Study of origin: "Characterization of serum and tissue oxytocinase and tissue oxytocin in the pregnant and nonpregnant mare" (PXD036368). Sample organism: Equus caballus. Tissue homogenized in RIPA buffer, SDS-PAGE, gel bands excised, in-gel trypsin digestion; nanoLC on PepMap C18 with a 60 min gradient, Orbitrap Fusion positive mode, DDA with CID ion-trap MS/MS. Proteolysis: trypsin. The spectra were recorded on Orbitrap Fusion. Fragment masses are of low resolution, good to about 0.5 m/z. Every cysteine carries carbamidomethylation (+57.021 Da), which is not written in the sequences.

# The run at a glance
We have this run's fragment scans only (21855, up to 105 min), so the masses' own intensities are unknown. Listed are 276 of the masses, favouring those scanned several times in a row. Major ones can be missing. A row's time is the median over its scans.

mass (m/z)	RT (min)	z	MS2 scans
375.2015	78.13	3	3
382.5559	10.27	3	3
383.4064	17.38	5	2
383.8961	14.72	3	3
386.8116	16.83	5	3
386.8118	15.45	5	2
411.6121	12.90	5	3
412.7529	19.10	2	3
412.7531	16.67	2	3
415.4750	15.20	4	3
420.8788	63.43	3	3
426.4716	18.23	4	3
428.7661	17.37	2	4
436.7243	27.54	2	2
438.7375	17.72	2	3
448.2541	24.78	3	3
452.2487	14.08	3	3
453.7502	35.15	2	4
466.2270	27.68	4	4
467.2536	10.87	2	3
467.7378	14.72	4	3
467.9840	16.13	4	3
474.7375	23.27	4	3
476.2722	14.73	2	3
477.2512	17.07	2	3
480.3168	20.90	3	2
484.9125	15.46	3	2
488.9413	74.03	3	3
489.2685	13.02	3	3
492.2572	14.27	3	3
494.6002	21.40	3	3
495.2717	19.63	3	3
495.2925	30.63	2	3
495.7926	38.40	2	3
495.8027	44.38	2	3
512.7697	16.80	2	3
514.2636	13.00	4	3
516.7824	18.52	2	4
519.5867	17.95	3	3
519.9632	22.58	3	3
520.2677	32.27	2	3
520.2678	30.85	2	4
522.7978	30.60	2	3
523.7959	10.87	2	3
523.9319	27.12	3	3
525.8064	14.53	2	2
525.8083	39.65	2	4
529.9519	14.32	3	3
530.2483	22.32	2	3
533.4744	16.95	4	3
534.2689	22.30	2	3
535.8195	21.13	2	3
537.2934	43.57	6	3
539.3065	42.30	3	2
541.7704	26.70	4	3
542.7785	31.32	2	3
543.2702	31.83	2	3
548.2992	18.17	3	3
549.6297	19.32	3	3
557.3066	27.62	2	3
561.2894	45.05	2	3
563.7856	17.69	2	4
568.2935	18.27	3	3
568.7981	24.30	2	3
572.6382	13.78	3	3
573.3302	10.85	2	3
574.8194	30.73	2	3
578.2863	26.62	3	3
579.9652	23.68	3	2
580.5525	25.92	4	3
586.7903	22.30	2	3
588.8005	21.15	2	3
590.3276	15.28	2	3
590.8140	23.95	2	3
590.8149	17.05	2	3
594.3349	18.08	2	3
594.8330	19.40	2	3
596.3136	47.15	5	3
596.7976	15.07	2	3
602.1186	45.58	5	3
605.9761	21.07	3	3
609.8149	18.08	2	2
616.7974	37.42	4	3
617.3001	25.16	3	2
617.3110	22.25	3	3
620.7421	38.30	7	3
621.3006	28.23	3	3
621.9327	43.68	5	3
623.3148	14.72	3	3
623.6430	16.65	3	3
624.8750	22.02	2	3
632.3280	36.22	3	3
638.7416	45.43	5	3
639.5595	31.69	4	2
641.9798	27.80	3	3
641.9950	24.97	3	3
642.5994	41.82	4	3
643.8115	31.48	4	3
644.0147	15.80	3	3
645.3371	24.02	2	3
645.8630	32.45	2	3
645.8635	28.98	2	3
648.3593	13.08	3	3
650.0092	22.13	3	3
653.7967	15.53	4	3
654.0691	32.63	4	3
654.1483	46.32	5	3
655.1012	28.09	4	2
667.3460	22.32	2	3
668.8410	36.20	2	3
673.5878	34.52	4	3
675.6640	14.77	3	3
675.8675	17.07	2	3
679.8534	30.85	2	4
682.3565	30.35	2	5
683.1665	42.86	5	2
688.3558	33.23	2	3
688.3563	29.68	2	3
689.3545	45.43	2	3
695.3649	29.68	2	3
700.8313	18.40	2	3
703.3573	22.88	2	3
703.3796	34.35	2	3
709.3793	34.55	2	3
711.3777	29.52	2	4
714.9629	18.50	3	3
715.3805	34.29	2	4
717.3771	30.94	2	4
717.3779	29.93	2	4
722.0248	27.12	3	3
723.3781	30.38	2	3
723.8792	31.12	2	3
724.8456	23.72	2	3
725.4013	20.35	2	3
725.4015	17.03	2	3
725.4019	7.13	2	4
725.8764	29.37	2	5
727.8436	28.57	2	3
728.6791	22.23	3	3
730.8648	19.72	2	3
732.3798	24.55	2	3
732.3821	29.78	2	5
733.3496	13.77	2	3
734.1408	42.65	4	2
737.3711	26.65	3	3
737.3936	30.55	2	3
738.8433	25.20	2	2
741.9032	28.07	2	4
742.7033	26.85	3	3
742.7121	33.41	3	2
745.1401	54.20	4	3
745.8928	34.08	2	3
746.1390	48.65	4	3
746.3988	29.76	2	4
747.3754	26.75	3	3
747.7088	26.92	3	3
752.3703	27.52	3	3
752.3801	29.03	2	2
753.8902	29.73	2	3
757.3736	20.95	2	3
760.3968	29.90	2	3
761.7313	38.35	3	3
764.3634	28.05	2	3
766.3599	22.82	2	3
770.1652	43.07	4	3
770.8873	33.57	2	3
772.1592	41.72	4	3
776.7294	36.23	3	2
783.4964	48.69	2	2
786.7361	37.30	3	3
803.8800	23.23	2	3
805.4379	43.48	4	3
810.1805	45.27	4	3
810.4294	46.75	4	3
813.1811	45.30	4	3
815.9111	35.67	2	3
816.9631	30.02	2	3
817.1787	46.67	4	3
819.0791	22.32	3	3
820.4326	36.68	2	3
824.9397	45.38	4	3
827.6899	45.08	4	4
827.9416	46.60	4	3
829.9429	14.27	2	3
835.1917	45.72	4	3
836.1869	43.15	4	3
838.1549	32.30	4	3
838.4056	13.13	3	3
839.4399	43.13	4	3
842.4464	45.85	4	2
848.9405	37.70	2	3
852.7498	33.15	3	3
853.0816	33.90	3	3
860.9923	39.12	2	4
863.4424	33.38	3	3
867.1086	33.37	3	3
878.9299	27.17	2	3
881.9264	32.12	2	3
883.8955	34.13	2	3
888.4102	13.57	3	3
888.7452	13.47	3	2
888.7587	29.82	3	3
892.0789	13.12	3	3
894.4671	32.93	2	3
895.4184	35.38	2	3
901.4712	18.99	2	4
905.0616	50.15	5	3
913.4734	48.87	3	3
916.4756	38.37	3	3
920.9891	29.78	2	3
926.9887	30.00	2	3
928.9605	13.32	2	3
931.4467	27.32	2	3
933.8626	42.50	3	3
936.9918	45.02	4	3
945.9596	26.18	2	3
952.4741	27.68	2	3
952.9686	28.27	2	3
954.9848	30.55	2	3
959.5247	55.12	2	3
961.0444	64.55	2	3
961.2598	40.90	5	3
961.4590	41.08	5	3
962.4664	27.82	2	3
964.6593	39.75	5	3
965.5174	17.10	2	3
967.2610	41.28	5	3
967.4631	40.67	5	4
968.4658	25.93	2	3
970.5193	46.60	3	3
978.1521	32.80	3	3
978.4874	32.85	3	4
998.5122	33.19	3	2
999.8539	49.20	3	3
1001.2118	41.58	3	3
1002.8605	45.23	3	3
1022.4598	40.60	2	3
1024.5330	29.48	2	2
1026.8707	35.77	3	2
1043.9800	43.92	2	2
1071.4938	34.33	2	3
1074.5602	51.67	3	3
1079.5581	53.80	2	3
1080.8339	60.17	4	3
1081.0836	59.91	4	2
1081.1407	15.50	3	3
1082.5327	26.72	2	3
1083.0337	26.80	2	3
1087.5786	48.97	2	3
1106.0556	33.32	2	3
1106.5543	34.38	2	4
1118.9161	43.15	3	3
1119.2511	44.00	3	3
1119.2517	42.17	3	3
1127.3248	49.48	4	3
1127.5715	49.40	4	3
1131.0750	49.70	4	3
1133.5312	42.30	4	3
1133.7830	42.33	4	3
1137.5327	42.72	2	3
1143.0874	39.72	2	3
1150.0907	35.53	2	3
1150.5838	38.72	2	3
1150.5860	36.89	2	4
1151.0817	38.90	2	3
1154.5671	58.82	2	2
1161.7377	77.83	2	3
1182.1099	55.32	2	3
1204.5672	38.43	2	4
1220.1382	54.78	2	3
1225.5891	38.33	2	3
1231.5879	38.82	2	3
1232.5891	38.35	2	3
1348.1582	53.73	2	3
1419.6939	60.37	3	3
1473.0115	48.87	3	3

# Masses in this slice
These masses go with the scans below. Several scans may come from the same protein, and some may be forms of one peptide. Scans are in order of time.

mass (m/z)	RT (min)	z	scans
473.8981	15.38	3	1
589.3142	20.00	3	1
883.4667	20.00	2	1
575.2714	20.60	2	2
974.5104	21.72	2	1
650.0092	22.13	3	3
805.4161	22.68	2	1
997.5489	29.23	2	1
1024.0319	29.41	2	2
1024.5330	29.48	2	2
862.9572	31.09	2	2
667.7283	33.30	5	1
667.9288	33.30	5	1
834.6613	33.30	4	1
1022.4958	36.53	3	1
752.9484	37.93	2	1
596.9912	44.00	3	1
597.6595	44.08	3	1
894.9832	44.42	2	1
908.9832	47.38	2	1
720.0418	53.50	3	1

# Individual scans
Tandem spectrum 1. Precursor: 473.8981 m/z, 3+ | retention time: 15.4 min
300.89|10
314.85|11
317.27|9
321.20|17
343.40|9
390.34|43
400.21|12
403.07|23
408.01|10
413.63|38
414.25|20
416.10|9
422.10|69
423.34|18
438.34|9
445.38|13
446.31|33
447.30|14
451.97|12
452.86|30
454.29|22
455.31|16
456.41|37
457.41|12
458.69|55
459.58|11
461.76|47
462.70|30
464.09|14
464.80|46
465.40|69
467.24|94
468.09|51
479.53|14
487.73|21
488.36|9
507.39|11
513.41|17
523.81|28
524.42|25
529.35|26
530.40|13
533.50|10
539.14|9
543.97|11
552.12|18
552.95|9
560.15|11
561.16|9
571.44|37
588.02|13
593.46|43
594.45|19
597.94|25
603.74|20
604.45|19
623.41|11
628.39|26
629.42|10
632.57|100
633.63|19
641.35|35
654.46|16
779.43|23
Best match: NRELQWM(+15.99)EAAR, 0.99
From: Anion exchange protein (SLC4A1, Q2Z1P9)
Annotation: 317.27 (y3); 446.31 (y4); 593.46 (y5); 779.43 (y6); 390.34 (y6^2); 454.29 (y7^2); 400.21 (b3); 513.41 (b4); 641.35 (b5); 321.20 (b5^2); 414.25 (b6^2); 588.02 (b9^2); 623.41 (b10^2 or b5-H2O); 447.30 (y4+i); 594.45 (y5+i)

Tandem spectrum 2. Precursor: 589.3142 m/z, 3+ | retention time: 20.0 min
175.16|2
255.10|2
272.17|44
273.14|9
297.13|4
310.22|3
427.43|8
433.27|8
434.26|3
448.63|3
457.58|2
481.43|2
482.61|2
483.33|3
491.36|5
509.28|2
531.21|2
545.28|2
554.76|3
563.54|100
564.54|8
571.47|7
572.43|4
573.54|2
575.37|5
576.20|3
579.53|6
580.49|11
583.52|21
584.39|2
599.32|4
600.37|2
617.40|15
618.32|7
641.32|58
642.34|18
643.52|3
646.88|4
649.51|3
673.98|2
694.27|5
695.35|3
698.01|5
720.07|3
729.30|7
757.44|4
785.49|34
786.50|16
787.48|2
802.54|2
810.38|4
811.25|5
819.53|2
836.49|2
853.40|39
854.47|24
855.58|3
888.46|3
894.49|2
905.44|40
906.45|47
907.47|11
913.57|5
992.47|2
Best match: RYLPSPAKPDPSFYK, 0.99
From: Anion exchange protein (SLC4A1, Q2Z1P9)
Annotation: 310.22 (y2); 641.32 (y5); 853.40 (y7); 427.43 (y7^2); 491.36 (y8^2); 575.37 (y10^2); 433.27 (b3); 617.40 (b5); 785.49 (b7); 913.57 (b8); 563.54 (b10^2); 810.38 (b14^2); 599.32 (b5-H2O); 583.52 (precursor-H2O^3); 434.26 (b3+i); 618.32 (b5+i); 642.34 (y5+i); 786.50 (b7+i); 854.47 (y7+i)

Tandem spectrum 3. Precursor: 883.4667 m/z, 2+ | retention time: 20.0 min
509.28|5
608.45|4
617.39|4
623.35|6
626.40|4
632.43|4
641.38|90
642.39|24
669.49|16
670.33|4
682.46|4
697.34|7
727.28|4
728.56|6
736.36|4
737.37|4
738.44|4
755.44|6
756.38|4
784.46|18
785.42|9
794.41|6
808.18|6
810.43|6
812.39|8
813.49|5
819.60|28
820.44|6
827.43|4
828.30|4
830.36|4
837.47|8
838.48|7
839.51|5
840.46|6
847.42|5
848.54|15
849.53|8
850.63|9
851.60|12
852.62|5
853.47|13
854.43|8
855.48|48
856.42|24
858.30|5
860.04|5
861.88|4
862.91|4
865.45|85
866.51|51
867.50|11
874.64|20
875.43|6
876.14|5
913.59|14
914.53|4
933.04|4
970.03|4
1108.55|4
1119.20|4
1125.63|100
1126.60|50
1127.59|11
The same neutral mass as scan 2, at another charge and at about the same time. Shared peaks include scan 2's b5, b8, y5 and y7.
Best match: RYLPSPAKPDPSFYK, 0.99
From: Anion exchange protein (SLC4A1, Q2Z1P9)
Annotation: 641.38 (y5); 756.38 (y6); 853.47 (y7); 617.39 (b5); 913.59 (b8); 1125.63 (b10); 623.35 (y5-H2O); 738.44 (y6-H2O); 697.34 (b6-NH3); 1108.55 (b10-NH3); 874.64 (precursor-H2O^2); 642.39 (y5+i); 854.43 (y7+i); 914.53 (b8+i); 1126.60 (b10+i)

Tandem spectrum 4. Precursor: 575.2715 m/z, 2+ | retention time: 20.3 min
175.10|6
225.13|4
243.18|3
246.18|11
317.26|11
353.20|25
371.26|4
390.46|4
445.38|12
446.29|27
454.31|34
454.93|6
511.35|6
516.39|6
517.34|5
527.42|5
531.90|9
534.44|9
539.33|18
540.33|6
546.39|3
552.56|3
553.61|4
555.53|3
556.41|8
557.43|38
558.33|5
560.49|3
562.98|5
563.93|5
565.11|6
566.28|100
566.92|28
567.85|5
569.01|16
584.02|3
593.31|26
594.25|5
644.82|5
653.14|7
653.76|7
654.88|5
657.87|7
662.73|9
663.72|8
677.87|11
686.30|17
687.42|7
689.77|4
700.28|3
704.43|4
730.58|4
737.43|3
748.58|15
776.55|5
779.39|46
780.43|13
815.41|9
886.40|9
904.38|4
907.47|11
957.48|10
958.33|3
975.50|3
Compared with scan 1, the neutral mass is about 270.14 Da lighter. Shared peaks include scan 1's y3, y4, y5, y6 and y7^2. Moved by the same mass: scan 1's b4 to 243.18 (b2 here), b5 to 371.26 (b3 here).
Best match: ELQWM(+15.99)EAAR, 0.99
From: Anion exchange protein (SLC4A1, Q2Z1P9)
Annotation: 175.10 (y1); 246.18 (y2); 317.26 (y3); 446.29 (y4); 593.31 (y5); 779.39 (y6); 907.47 (y7); 454.31 (y7^2); 243.18 (b2); 371.26 (b3); 557.43 (b4); 704.43 (b5); 904.38 (b7); 975.50 (b8); 445.38 (y7-H2O^2); 225.13 (b2-H2O); 353.20 (b3-H2O); 539.33 (b4-H2O); 686.30 (b5-H2O); 815.41 (b6-H2O); 886.40 (b7-H2O); 957.48 (b8-H2O); 566.28 (precursor-H2O^2); 558.33 (b4+i); 594.25 (y5+i); 780.43 (y6+i); 958.33 (b8-H2O+i)

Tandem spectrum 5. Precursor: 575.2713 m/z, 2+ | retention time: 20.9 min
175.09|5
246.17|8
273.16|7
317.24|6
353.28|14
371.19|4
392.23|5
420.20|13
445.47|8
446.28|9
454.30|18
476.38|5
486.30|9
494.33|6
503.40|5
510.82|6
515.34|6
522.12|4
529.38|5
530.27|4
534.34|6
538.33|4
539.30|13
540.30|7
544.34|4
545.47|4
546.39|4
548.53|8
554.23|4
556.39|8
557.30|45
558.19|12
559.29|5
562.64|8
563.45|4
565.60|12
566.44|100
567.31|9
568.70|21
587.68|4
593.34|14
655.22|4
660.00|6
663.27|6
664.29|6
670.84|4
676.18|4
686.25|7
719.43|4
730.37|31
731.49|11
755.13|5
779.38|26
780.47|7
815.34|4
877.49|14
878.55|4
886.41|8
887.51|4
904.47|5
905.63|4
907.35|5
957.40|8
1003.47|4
The same precursor as scan 4. The peaks in common include scan 4's y1, y2, y3, y4, y5, y6, y7 and y7^2.
Best match: ELQWM(+15.99)EAAR, 0.99
From: Anion exchange protein (SLC4A1, Q2Z1P9)
Annotation: 175.09 (y1); 246.17 (y2); 317.24 (y3); 446.28 (y4); 593.34 (y5); 779.38 (y6); 907.35 (y7); 454.30 (y7^2); 510.82 (y8^2); 371.19 (b3); 557.30 (b4); 904.47 (b7); 1003.47 (y8-NH3); 353.28 (b3-H2O); 539.30 (b4-H2O); 686.25 (b5-H2O); 815.34 (b6-H2O); 886.41 (b7-H2O); 957.40 (b8-H2O); 566.44 (precursor-H2O^2); 558.19 (b4+i); 780.47 (y6+i)

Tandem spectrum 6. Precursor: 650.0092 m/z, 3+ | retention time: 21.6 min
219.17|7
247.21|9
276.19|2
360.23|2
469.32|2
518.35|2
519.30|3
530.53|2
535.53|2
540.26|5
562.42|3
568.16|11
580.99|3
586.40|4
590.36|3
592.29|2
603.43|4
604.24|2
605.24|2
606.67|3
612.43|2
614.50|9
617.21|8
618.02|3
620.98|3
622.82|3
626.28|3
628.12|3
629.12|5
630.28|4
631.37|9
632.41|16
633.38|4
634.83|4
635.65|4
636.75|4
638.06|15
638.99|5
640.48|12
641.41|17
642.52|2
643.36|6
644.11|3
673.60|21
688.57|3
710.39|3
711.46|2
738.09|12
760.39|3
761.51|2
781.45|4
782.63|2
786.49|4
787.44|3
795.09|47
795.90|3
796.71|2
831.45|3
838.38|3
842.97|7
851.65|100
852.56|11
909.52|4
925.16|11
Best match: VFLNEANTAQSKEELVR, 0.99
From: Anion exchange protein (SLC4A1, Q2Z1P9)
Annotation: 580.99 (y10^2); 638.06 (y11^2); 673.60 (y12^2); 738.09 (y13^2); 795.09 (y14^2); 851.65 (y15^2); 568.16 (y15^3); 925.16 (y16^2); 247.21 (b2); 360.23 (b3); 603.43 (b5); 219.17 (a2)

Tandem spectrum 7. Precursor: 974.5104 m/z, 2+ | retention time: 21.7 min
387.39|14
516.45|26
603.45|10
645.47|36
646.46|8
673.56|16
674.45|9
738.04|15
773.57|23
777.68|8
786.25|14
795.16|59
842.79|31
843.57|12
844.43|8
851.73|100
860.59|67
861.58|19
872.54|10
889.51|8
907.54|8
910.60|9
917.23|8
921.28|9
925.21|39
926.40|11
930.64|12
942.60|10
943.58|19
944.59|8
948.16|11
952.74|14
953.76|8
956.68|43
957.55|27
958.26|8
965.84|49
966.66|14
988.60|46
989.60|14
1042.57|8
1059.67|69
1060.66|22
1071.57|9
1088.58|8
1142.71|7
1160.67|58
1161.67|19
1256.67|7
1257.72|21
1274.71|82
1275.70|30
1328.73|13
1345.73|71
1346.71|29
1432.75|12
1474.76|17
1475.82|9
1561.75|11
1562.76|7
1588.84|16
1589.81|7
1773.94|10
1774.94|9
Same neutral mass as scan 6, in a different charge state and at about the same time. The peaks in common include scan 6's b5, y12^2, y13^2, y14^2, y15^2 and y16^2.
Best match: VFLNEANTAQSKEELVR, 0.99
From: Anion exchange protein (SLC4A1, Q2Z1P9)
Annotation: 387.39 (y3); 516.45 (y4); 645.47 (y5); 773.57 (y6); 860.59 (y7); 988.60 (y8); 1059.67 (y9); 1160.67 (y10); 1274.71 (y11); 1345.73 (y12); 673.56 (y12^2); 1474.76 (y13); 738.04 (y13^2); 1588.84 (y14); 795.16 (y14^2); 851.73 (y15^2); 925.21 (y16^2); 603.45 (b5); 674.45 (b6); 889.51 (b8); 1088.58 (b10); 1432.75 (b13); 1561.75 (b14); 1773.94 (b16); 1042.57 (y9-NH3); 1142.71 (y10-H2O); 1256.67 (y11-H2O); 1257.72 (y11-NH3); 1328.73 (y12-NH3); 872.54 (b8-NH3); 942.60 (b9-H2O); 943.58 (b9-NH3); 1071.57 (b10-NH3); 965.84 (precursor-H2O^2); 861.58 (y7+i); 944.59 (b9-NH3+i); 989.60 (y8+i); 1060.66 (y9+i); 1161.67 (y10+i); 1275.70 (y11+i); 1346.71 (y12+i); 1475.82 (y13+i); 1562.76 (b14+i); 1589.81 (y14+i); 1774.94 (b16+i)

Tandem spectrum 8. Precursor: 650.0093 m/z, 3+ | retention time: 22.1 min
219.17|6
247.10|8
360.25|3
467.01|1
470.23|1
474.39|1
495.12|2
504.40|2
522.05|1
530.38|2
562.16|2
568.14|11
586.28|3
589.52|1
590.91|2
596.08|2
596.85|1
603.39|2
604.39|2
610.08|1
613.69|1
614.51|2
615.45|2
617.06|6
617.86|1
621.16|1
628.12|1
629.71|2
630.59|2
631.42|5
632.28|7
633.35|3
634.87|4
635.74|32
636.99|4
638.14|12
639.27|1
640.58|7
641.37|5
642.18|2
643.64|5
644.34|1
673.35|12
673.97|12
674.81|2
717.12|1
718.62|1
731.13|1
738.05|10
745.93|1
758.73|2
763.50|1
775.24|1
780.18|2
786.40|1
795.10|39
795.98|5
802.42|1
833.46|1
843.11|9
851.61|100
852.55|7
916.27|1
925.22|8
The same neutral mass as scan 7, at another charge and at about the same time. Recurring here: scan 7's b5, y12^2, y13^2, y14^2, y15^2 and y16^2.
Best match: VFLNEANTAQSKEELVR, 0.99
From: Anion exchange protein (SLC4A1, Q2Z1P9)
Annotation: 638.14 (y11^2); 673.35 (y12^2); 738.05 (y13^2); 795.10 (y14^2); 851.61 (y15^2); 568.14 (y15^3); 925.22 (y16^2); 617.06 (y16^3); 247.10 (b2); 360.25 (b3); 603.39 (b5); 586.28 (b5-NH3); 219.17 (a2)

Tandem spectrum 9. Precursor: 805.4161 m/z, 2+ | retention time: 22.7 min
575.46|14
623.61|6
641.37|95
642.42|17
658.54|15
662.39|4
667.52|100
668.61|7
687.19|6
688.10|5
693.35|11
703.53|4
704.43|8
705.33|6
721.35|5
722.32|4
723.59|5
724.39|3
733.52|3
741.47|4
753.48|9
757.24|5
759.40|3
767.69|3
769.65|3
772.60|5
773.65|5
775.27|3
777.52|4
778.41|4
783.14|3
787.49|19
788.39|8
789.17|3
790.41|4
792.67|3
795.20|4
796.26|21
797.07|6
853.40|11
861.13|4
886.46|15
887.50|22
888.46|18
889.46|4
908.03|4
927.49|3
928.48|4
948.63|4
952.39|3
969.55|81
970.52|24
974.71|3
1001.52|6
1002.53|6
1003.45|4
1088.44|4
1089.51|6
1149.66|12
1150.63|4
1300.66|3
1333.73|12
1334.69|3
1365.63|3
Relative to scan 3, this peptide measures about 156.10 Da lighter. Recurring here: that scan's y5 and y7. Shifted by that mass: that scan's b10 to 969.55 (b9 here).
Best match: YLPSPAKPDPSFYK, 0.90
From: Anion exchange protein (SLC4A1, Q2Z1P9)
Annotation: 641.37 (y5); 853.40 (y7); 1149.66 (y10); 575.46 (y10^2); 1333.73 (y12); 667.52 (y12^2); 969.55 (b9); 1300.66 (b12); 658.54 (y12-H2O^2); 796.26 (precursor-H2O^2); 642.42 (y5+i); 970.52 (b9+i); 1150.63 (y10+i); 1334.69 (y12+i)

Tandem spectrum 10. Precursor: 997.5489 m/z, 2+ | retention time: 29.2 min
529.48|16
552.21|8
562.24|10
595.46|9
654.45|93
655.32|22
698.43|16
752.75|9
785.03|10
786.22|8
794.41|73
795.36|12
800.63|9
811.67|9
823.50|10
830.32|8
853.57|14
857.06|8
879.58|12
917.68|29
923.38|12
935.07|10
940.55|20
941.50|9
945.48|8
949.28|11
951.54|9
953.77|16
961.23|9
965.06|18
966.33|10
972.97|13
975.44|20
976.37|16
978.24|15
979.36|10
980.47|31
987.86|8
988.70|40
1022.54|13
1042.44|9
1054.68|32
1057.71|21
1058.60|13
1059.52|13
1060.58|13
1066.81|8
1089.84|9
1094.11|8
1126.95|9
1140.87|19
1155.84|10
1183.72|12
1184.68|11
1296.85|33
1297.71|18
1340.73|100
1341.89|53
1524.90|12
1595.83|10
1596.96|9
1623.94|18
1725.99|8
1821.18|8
Best match: LREAVELEATVEPSVPVR, 0.90
From: Anion exchange protein (SLC4A1, Q2Z1P9)
Annotation: 654.45 (y6); 1054.68 (y10); 1183.72 (y11); 1296.85 (y12); 1524.90 (y14); 1595.83 (y15); 698.43 (b6); 940.55 (b8); 1340.73 (b12); 1623.94 (b15); 794.41 (b7-NH3); 988.70 (precursor-H2O^2); 655.32 (y6+i); 795.36 (b7-NH3+i); 941.50 (b8+i); 1184.68 (y11+i); 1297.71 (y12+i); 1341.89 (b12+i); 1596.96 (y15+i)

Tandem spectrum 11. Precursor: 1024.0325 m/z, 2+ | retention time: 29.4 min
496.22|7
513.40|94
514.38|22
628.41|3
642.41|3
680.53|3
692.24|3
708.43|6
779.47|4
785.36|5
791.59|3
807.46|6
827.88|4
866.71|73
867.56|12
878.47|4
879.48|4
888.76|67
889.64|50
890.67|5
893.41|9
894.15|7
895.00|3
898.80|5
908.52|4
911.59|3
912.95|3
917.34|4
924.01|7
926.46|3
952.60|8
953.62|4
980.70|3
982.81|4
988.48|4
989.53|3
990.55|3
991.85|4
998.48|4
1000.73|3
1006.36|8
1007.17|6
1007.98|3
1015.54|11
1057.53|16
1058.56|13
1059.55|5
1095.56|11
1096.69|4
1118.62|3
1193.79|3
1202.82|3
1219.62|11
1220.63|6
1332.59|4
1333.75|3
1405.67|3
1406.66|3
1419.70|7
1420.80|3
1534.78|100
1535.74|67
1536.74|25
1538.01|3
Best match: SLDLGRGPGVPSGPEDPLQR, 0.99
From: Anion exchange protein (SLC4A1, Q2Z1P9)
Annotation: 513.40 (y4); 628.41 (y5); 911.59 (y8); 998.48 (y9); 1095.56 (y10); 1405.67 (y14); 866.71 (y17^2); 924.01 (y18^2); 642.41 (b6); 952.60 (b10); 1193.79 (b13); 1419.70 (b15); 1534.78 (b16); 496.22 (y4-NH3); 893.41 (y8-H2O); 779.47 (b8-NH3); 1118.62 (b12-H2O); 514.38 (y4+i); 953.62 (b10+i); 1096.69 (y10+i); 1406.66 (y14+i); 1420.80 (b15+i); 1535.74 (b16+i)

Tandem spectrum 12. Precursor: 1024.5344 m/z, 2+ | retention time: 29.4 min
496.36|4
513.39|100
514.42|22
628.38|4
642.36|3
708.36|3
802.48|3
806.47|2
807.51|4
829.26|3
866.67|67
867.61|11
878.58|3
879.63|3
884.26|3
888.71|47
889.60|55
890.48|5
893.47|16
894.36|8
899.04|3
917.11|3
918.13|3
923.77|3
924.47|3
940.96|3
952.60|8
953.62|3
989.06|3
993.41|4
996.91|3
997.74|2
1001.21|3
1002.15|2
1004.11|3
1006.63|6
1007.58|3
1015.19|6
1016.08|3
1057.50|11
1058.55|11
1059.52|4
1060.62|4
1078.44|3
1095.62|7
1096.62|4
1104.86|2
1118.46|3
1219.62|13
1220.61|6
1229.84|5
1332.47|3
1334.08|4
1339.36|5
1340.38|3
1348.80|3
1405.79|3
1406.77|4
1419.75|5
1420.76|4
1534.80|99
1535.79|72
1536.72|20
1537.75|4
Best match: SLDLGRGPGVPSGPEDPLQR selected as M+1, 0.90
From: Anion exchange protein (SLC4A1, Q2Z1P9)
Annotation: 513.39 (y4); 628.38 (y5); 1095.62 (y10); 1348.80 (y13); 1405.79 (y14); 866.67 (y17^2); 642.36 (b6); 952.60 (b10); 1419.75 (b15); 1534.80 (b16); 496.36 (y4-NH3); 893.47 (y8-H2O); 1015.19 (precursor-H2O^2); 514.42 (y4+i); 894.36 (y8-H2O+i); 953.62 (b10+i); 1096.62 (y10+i); 1406.77 (y14+i); 1420.76 (b15+i); 1535.79 (b16+i)

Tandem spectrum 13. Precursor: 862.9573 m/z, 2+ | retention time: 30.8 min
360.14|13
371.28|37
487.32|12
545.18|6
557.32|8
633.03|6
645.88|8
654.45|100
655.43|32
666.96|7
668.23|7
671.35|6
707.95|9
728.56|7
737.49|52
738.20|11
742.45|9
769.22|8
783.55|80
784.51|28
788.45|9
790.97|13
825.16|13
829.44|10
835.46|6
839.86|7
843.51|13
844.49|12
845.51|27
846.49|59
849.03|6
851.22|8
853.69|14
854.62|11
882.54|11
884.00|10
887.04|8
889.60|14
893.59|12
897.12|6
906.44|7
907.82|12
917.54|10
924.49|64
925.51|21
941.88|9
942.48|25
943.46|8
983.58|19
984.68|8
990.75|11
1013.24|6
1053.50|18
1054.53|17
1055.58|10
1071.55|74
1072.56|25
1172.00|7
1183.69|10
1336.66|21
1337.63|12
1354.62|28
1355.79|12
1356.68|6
Relative to scan 10, the neutral mass is about 269.18 Da lighter. Shared peaks include scan 10's y6 and y11. Moved by the same mass: scan 10's b8 to 671.35 (b6 here), b12 to 1071.55 (b10 here), b15 to 1354.62 (b13 here).
Best match: EAVELEATVEPSVPVR, 0.99
From: Anion exchange protein (SLC4A1, Q2Z1P9)
Annotation: 371.28 (y3); 557.32 (y5); 654.45 (y6); 783.55 (y7); 882.54 (y8); 983.58 (y9); 1183.69 (y11); 671.35 (b6); 742.45 (b7); 843.51 (b8); 942.48 (b9); 1071.55 (b10); 1354.62 (b13); 924.49 (b9-H2O); 1053.50 (b10-H2O); 1336.66 (b13-H2O); 655.43 (y6+i); 784.51 (y7+i); 925.51 (b9-H2O+i); 943.46 (b9+i); 984.68 (y9+i); 1072.56 (b10+i); 1337.63 (b13-H2O+i); 1355.79 (b13+i)

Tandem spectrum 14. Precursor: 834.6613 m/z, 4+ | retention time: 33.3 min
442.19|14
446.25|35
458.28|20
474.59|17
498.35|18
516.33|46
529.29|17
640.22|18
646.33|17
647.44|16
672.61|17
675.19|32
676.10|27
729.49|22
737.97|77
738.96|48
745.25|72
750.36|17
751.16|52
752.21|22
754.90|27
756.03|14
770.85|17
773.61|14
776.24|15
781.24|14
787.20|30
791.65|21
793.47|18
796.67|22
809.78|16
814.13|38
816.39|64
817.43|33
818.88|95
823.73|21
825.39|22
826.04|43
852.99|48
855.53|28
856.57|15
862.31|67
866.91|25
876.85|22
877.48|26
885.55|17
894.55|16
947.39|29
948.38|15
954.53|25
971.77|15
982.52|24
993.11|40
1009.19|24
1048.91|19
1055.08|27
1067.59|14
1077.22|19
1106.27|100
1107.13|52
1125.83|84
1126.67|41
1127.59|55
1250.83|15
Best match: TAADHHTITHPGTGEVYVELQELVM(+15.99)DGKNR selected as M+1, 0.95
From: Anion exchange protein (SLC4A1, Q2Z1P9)
Annotation: 855.53 (y14^2); 1077.22 (y19^2); 1125.83 (y20^2); 751.16 (y20^3); 947.39 (y25^3); 993.11 (y26^3); 1055.08 (y28^3); 1009.19 (b19^2); 1250.83 (b23^2); 1067.59 (b10-H2O); 754.90 (b15-H2O^2); 796.67 (y21^3 or b22^3)

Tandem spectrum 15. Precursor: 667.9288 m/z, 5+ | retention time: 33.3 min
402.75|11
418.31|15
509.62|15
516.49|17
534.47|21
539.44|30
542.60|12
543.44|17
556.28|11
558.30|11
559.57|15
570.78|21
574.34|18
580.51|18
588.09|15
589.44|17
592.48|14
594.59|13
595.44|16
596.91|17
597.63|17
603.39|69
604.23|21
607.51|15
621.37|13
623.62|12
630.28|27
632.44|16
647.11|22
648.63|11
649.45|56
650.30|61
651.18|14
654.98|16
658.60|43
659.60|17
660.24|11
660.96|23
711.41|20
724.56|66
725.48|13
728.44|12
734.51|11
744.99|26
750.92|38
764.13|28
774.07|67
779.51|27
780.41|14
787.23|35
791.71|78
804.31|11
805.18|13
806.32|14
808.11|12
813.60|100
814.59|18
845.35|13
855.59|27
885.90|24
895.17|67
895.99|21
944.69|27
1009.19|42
Best match: TAADHHTITHPGTGEVYVELQELVM(+15.99)DGKNR selected as M+1, 0.90
From: Anion exchange protein (SLC4A1, Q2Z1P9)
Annotation: 589.44 (y5); 603.39 (y10^2); 724.56 (y12^2); 774.07 (y13^2); 750.92 (y20^3); 543.44 (b10^2); 764.13 (b15^2); 813.60 (b16^2); 895.17 (b17^2); 944.69 (b18^2); 1009.19 (b19^2)

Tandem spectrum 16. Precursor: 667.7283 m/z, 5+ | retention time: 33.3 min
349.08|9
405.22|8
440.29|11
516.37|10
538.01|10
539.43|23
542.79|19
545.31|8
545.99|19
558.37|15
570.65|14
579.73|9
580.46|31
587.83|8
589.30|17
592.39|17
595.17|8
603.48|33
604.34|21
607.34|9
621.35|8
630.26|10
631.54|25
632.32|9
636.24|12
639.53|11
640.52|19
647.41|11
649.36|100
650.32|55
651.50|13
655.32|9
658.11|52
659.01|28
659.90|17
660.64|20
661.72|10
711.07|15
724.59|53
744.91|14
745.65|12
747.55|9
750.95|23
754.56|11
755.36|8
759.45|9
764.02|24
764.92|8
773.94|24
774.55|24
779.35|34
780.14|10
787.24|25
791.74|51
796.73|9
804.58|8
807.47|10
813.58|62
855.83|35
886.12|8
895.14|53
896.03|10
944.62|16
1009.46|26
Best match: TAADHHTITHPGTGEVYVELQELVM(+15.99)DGKNR, 0.90
From: Anion exchange protein (SLC4A1, Q2Z1P9)
Annotation: 589.30 (y5); 539.43 (y9^2); 603.48 (y10^2); 724.59 (y12^2); 764.02 (b15^2); 813.58 (b16^2); 895.14 (b17^2); 944.62 (b18^2); 796.73 (y21^3 or b22^3)

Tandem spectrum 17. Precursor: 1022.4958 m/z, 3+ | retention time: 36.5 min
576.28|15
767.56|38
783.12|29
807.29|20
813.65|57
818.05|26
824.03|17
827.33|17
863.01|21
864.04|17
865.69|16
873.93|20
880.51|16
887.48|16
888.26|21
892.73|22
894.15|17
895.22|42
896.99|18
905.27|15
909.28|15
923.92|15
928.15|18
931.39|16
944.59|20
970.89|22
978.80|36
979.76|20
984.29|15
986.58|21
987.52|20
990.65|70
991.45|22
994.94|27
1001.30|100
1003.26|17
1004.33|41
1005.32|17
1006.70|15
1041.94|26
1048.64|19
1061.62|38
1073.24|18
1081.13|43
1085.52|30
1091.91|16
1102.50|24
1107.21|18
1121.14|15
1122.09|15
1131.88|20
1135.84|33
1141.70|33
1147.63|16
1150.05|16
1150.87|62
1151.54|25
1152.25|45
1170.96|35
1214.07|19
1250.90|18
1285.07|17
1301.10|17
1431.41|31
Best match: TAADHHTITHPGTGEVYVELQELVM(+15.99)DGK selected as M+1, 0.85
From: Anion exchange protein (SLC4A1, Q2Z1P9)
Annotation: 807.29 (y7); 1048.64 (y9); 863.01 (y15^2); 990.65 (y18^2); 1285.07 (y23^2); 1085.52 (b10); 813.65 (b16^2); 895.22 (b17^2); 944.59 (b18^2); 1250.90 (b23^2); 1431.41 (b26^2)

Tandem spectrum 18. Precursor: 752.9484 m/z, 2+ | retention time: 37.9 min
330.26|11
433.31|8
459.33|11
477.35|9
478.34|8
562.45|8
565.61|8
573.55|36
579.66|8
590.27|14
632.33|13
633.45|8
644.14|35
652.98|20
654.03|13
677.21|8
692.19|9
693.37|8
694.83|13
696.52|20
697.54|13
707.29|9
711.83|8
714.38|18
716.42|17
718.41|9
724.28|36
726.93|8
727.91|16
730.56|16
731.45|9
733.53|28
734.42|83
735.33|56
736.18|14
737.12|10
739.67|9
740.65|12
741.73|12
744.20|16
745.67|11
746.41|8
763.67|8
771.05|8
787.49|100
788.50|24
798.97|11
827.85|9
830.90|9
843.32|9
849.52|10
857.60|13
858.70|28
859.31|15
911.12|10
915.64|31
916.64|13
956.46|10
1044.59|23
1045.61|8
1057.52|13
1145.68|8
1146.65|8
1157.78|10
Best match: ISFLEKPVLGFVR, 0.99
From: Anion exchange protein (SLC4A1, Q2Z1P9)
Annotation: 787.49 (y7); 915.64 (y8); 1044.59 (y9); 1157.78 (y10); 579.66 (y10^2); 652.98 (y11^2); 696.52 (y12^2); 590.27 (b5); 718.41 (b6); 644.14 (y11-H2O^2); 330.26 (b3-H2O); 433.31 (a4); 562.45 (a5); 744.20 (precursor-H2O^2); 788.50 (y7+i); 916.64 (y8+i); 1045.61 (y9+i)

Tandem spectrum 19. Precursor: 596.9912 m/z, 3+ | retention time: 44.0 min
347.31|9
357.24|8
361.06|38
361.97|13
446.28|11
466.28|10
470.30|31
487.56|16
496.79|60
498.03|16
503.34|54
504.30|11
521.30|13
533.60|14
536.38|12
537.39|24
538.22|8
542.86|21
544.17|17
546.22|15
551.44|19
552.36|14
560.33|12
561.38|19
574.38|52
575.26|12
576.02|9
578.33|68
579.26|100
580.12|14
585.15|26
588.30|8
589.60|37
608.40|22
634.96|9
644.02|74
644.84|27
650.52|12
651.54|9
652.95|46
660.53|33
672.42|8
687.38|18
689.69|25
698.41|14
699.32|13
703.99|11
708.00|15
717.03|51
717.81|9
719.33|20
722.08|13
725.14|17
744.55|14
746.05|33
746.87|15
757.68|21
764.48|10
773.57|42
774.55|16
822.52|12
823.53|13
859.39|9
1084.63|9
Best match: GSVLLDLSETSLAGVAEK, 0.99
From: Anion exchange protein (SLC4A1, Q2Z1P9)
Annotation: 347.31 (y3); 446.28 (y4); 503.34 (y5); 574.38 (y6); 687.38 (y7); 546.22 (y11^2); 660.53 (y13^2); 717.03 (y14^2); 773.57 (y15^2); 357.24 (b4); 470.30 (b5); 585.15 (b6); 698.41 (b7); 608.40 (b12^2); 644.02 (b13^2); 672.42 (b14^2); 722.08 (b15^2); 757.68 (b16^2); 504.30 (y5+i); 575.26 (y6+i)

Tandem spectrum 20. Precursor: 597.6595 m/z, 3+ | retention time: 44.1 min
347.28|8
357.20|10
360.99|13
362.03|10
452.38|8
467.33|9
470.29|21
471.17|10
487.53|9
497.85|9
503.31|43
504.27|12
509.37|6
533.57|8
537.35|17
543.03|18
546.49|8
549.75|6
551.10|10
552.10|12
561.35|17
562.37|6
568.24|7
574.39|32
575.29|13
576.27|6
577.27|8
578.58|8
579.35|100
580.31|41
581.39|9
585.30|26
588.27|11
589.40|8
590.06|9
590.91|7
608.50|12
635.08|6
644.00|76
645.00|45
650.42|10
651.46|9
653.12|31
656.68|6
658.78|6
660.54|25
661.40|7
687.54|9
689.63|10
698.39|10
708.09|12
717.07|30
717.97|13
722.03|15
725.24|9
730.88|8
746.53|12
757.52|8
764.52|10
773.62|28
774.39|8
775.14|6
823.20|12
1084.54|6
Best match: GSVLLDLSETSLAGVAEK selected as M+2, 0.99
From: Anion exchange protein (SLC4A1, Q2Z1P9)
Annotation: 347.28 (y3); 503.31 (y5); 574.39 (y6); 687.54 (y7); 546.49 (y11^2); 660.54 (y13^2); 717.07 (y14^2); 773.62 (y15^2); 823.20 (y16^2); 357.20 (b4); 470.29 (b5); 585.30 (b6); 698.39 (b7); 552.10 (b11^2); 608.50 (b12^2); 644.00 (b13^2); 722.03 (b15^2); 452.38 (b5-H2O); 1084.54 (b11-H2O); 635.08 (b13-H2O^2); 504.27 (y5+i); 575.29 (y6+i)

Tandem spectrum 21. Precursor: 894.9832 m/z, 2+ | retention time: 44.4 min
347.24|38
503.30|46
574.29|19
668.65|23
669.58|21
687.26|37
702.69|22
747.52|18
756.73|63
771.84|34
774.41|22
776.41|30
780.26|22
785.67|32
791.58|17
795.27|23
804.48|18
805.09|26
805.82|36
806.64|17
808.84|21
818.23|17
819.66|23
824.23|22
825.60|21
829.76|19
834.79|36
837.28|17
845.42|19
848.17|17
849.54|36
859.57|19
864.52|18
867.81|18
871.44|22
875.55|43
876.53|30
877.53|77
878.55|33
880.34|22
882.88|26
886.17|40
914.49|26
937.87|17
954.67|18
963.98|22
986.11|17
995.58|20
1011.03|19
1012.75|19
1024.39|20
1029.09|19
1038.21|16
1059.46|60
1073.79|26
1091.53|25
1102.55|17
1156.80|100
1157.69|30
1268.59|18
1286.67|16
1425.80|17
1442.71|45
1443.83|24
The same neutral mass as scan 19, at another charge and at about the same time. Shared peaks include that scan's y3, y5, y6 and y7.
Best match: GSVLLDLSETSLAGVAEK, 0.90
From: Anion exchange protein (SLC4A1, Q2Z1P9)
Annotation: 347.24 (y3); 503.30 (y5); 574.29 (y6); 687.26 (y7); 774.41 (y8); 875.55 (y9); 1091.53 (y11); 914.49 (b9); 1102.55 (b11); 1286.67 (b13); 1442.71 (b15); 1268.59 (b13-H2O); 886.17 (precursor-H2O^2); 876.53 (y9+i); 1443.83 (b15+i)

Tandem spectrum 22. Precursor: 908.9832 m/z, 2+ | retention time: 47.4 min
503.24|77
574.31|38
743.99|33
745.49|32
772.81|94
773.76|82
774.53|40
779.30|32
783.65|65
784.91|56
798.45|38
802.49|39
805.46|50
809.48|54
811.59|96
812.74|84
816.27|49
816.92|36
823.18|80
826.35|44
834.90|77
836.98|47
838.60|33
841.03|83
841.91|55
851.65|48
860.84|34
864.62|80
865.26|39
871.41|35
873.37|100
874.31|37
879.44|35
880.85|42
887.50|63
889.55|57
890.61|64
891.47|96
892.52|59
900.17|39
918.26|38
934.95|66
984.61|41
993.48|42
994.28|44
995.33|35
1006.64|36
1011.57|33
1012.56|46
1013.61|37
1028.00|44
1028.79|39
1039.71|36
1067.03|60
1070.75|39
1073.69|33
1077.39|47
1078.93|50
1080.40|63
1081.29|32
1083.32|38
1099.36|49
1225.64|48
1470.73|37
Best match: none found

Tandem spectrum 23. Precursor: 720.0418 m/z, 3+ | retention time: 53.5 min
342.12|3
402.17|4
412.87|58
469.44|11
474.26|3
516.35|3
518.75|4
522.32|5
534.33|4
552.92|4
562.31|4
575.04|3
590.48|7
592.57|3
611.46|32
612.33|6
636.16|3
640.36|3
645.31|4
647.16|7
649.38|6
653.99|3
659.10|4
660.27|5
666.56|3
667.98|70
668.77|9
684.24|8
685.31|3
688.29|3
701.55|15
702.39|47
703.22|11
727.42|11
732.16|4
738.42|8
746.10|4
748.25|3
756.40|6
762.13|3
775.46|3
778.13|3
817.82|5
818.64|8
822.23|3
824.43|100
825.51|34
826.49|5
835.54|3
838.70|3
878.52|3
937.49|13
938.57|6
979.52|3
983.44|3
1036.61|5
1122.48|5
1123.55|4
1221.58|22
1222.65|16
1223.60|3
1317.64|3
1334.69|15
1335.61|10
Best match: SLEGFLDCSLVLPPLDAPSK, 0.99
From: Anion exchange protein (SLC4A1, Q2Z1P9)
Annotation: 402.17 (y4); 727.42 (y7); 824.43 (y8); 412.87 (y8^2); 937.49 (y9); 469.44 (y9^2); 1036.61 (y10); 518.75 (y10^2); 979.52 (y18^2); 534.33 (b5); 1122.48 (b10); 1221.58 (b11); 611.46 (b11^2); 1334.69 (b12); 667.98 (b12^2); 825.51 (y8+i); 938.57 (y9+i); 1123.55 (b10+i); 1222.65 (b11+i); 1335.61 (b12+i)

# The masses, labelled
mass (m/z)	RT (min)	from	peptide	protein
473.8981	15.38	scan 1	NRELQWM(+15.99)EAAR	SLC4A1
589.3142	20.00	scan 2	RYLPSPAKPDPSFYK	SLC4A1
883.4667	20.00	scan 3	RYLPSPAKPDPSFYK	SLC4A1
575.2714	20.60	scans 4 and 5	ELQWM(+15.99)EAAR	SLC4A1
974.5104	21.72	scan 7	VFLNEANTAQSKEELVR	SLC4A1
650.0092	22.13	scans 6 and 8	VFLNEANTAQSKEELVR	SLC4A1
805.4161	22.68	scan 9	YLPSPAKPDPSFYK	SLC4A1
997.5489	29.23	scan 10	LREAVELEATVEPSVPVR	SLC4A1
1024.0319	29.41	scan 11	SLDLGRGPGVPSGPEDPLQR	SLC4A1
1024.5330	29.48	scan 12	SLDLGRGPGVPSGPEDPLQR selected as M+1	SLC4A1
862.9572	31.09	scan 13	EAVELEATVEPSVPVR	SLC4A1
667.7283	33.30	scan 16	TAADHHTITHPGTGEVYVELQELVM(+15.99)DGKNR	SLC4A1
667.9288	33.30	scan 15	TAADHHTITHPGTGEVYVELQELVM(+15.99)DGKNR selected as M+1	SLC4A1
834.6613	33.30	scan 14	TAADHHTITHPGTGEVYVELQELVM(+15.99)DGKNR selected as M+1	SLC4A1
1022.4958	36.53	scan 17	TAADHHTITHPGTGEVYVELQELVM(+15.99)DGK selected as M+1	SLC4A1
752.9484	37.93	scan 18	ISFLEKPVLGFVR	SLC4A1
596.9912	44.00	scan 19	GSVLLDLSETSLAGVAEK	SLC4A1
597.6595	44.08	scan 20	GSVLLDLSETSLAGVAEK selected as M+2	SLC4A1
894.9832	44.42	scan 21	GSVLLDLSETSLAGVAEK	SLC4A1
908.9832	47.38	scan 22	unlabelled	-
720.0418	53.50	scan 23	SLEGFLDCSLVLPPLDAPSK	SLC4A1

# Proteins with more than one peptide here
- Scans 1, 2, 3, 4, 5, 6, 7, 8, 9, 10, 11, 12, 13, 14, 15, 16, 17, 18, 19, 20, 21 and 23: 13 peptides of Anion exchange protein (SLC4A1, Q2Z1P9). These scans cover residues 58-96, 133-150, 250-280, 310-346 and 363-397 of its 934 residues.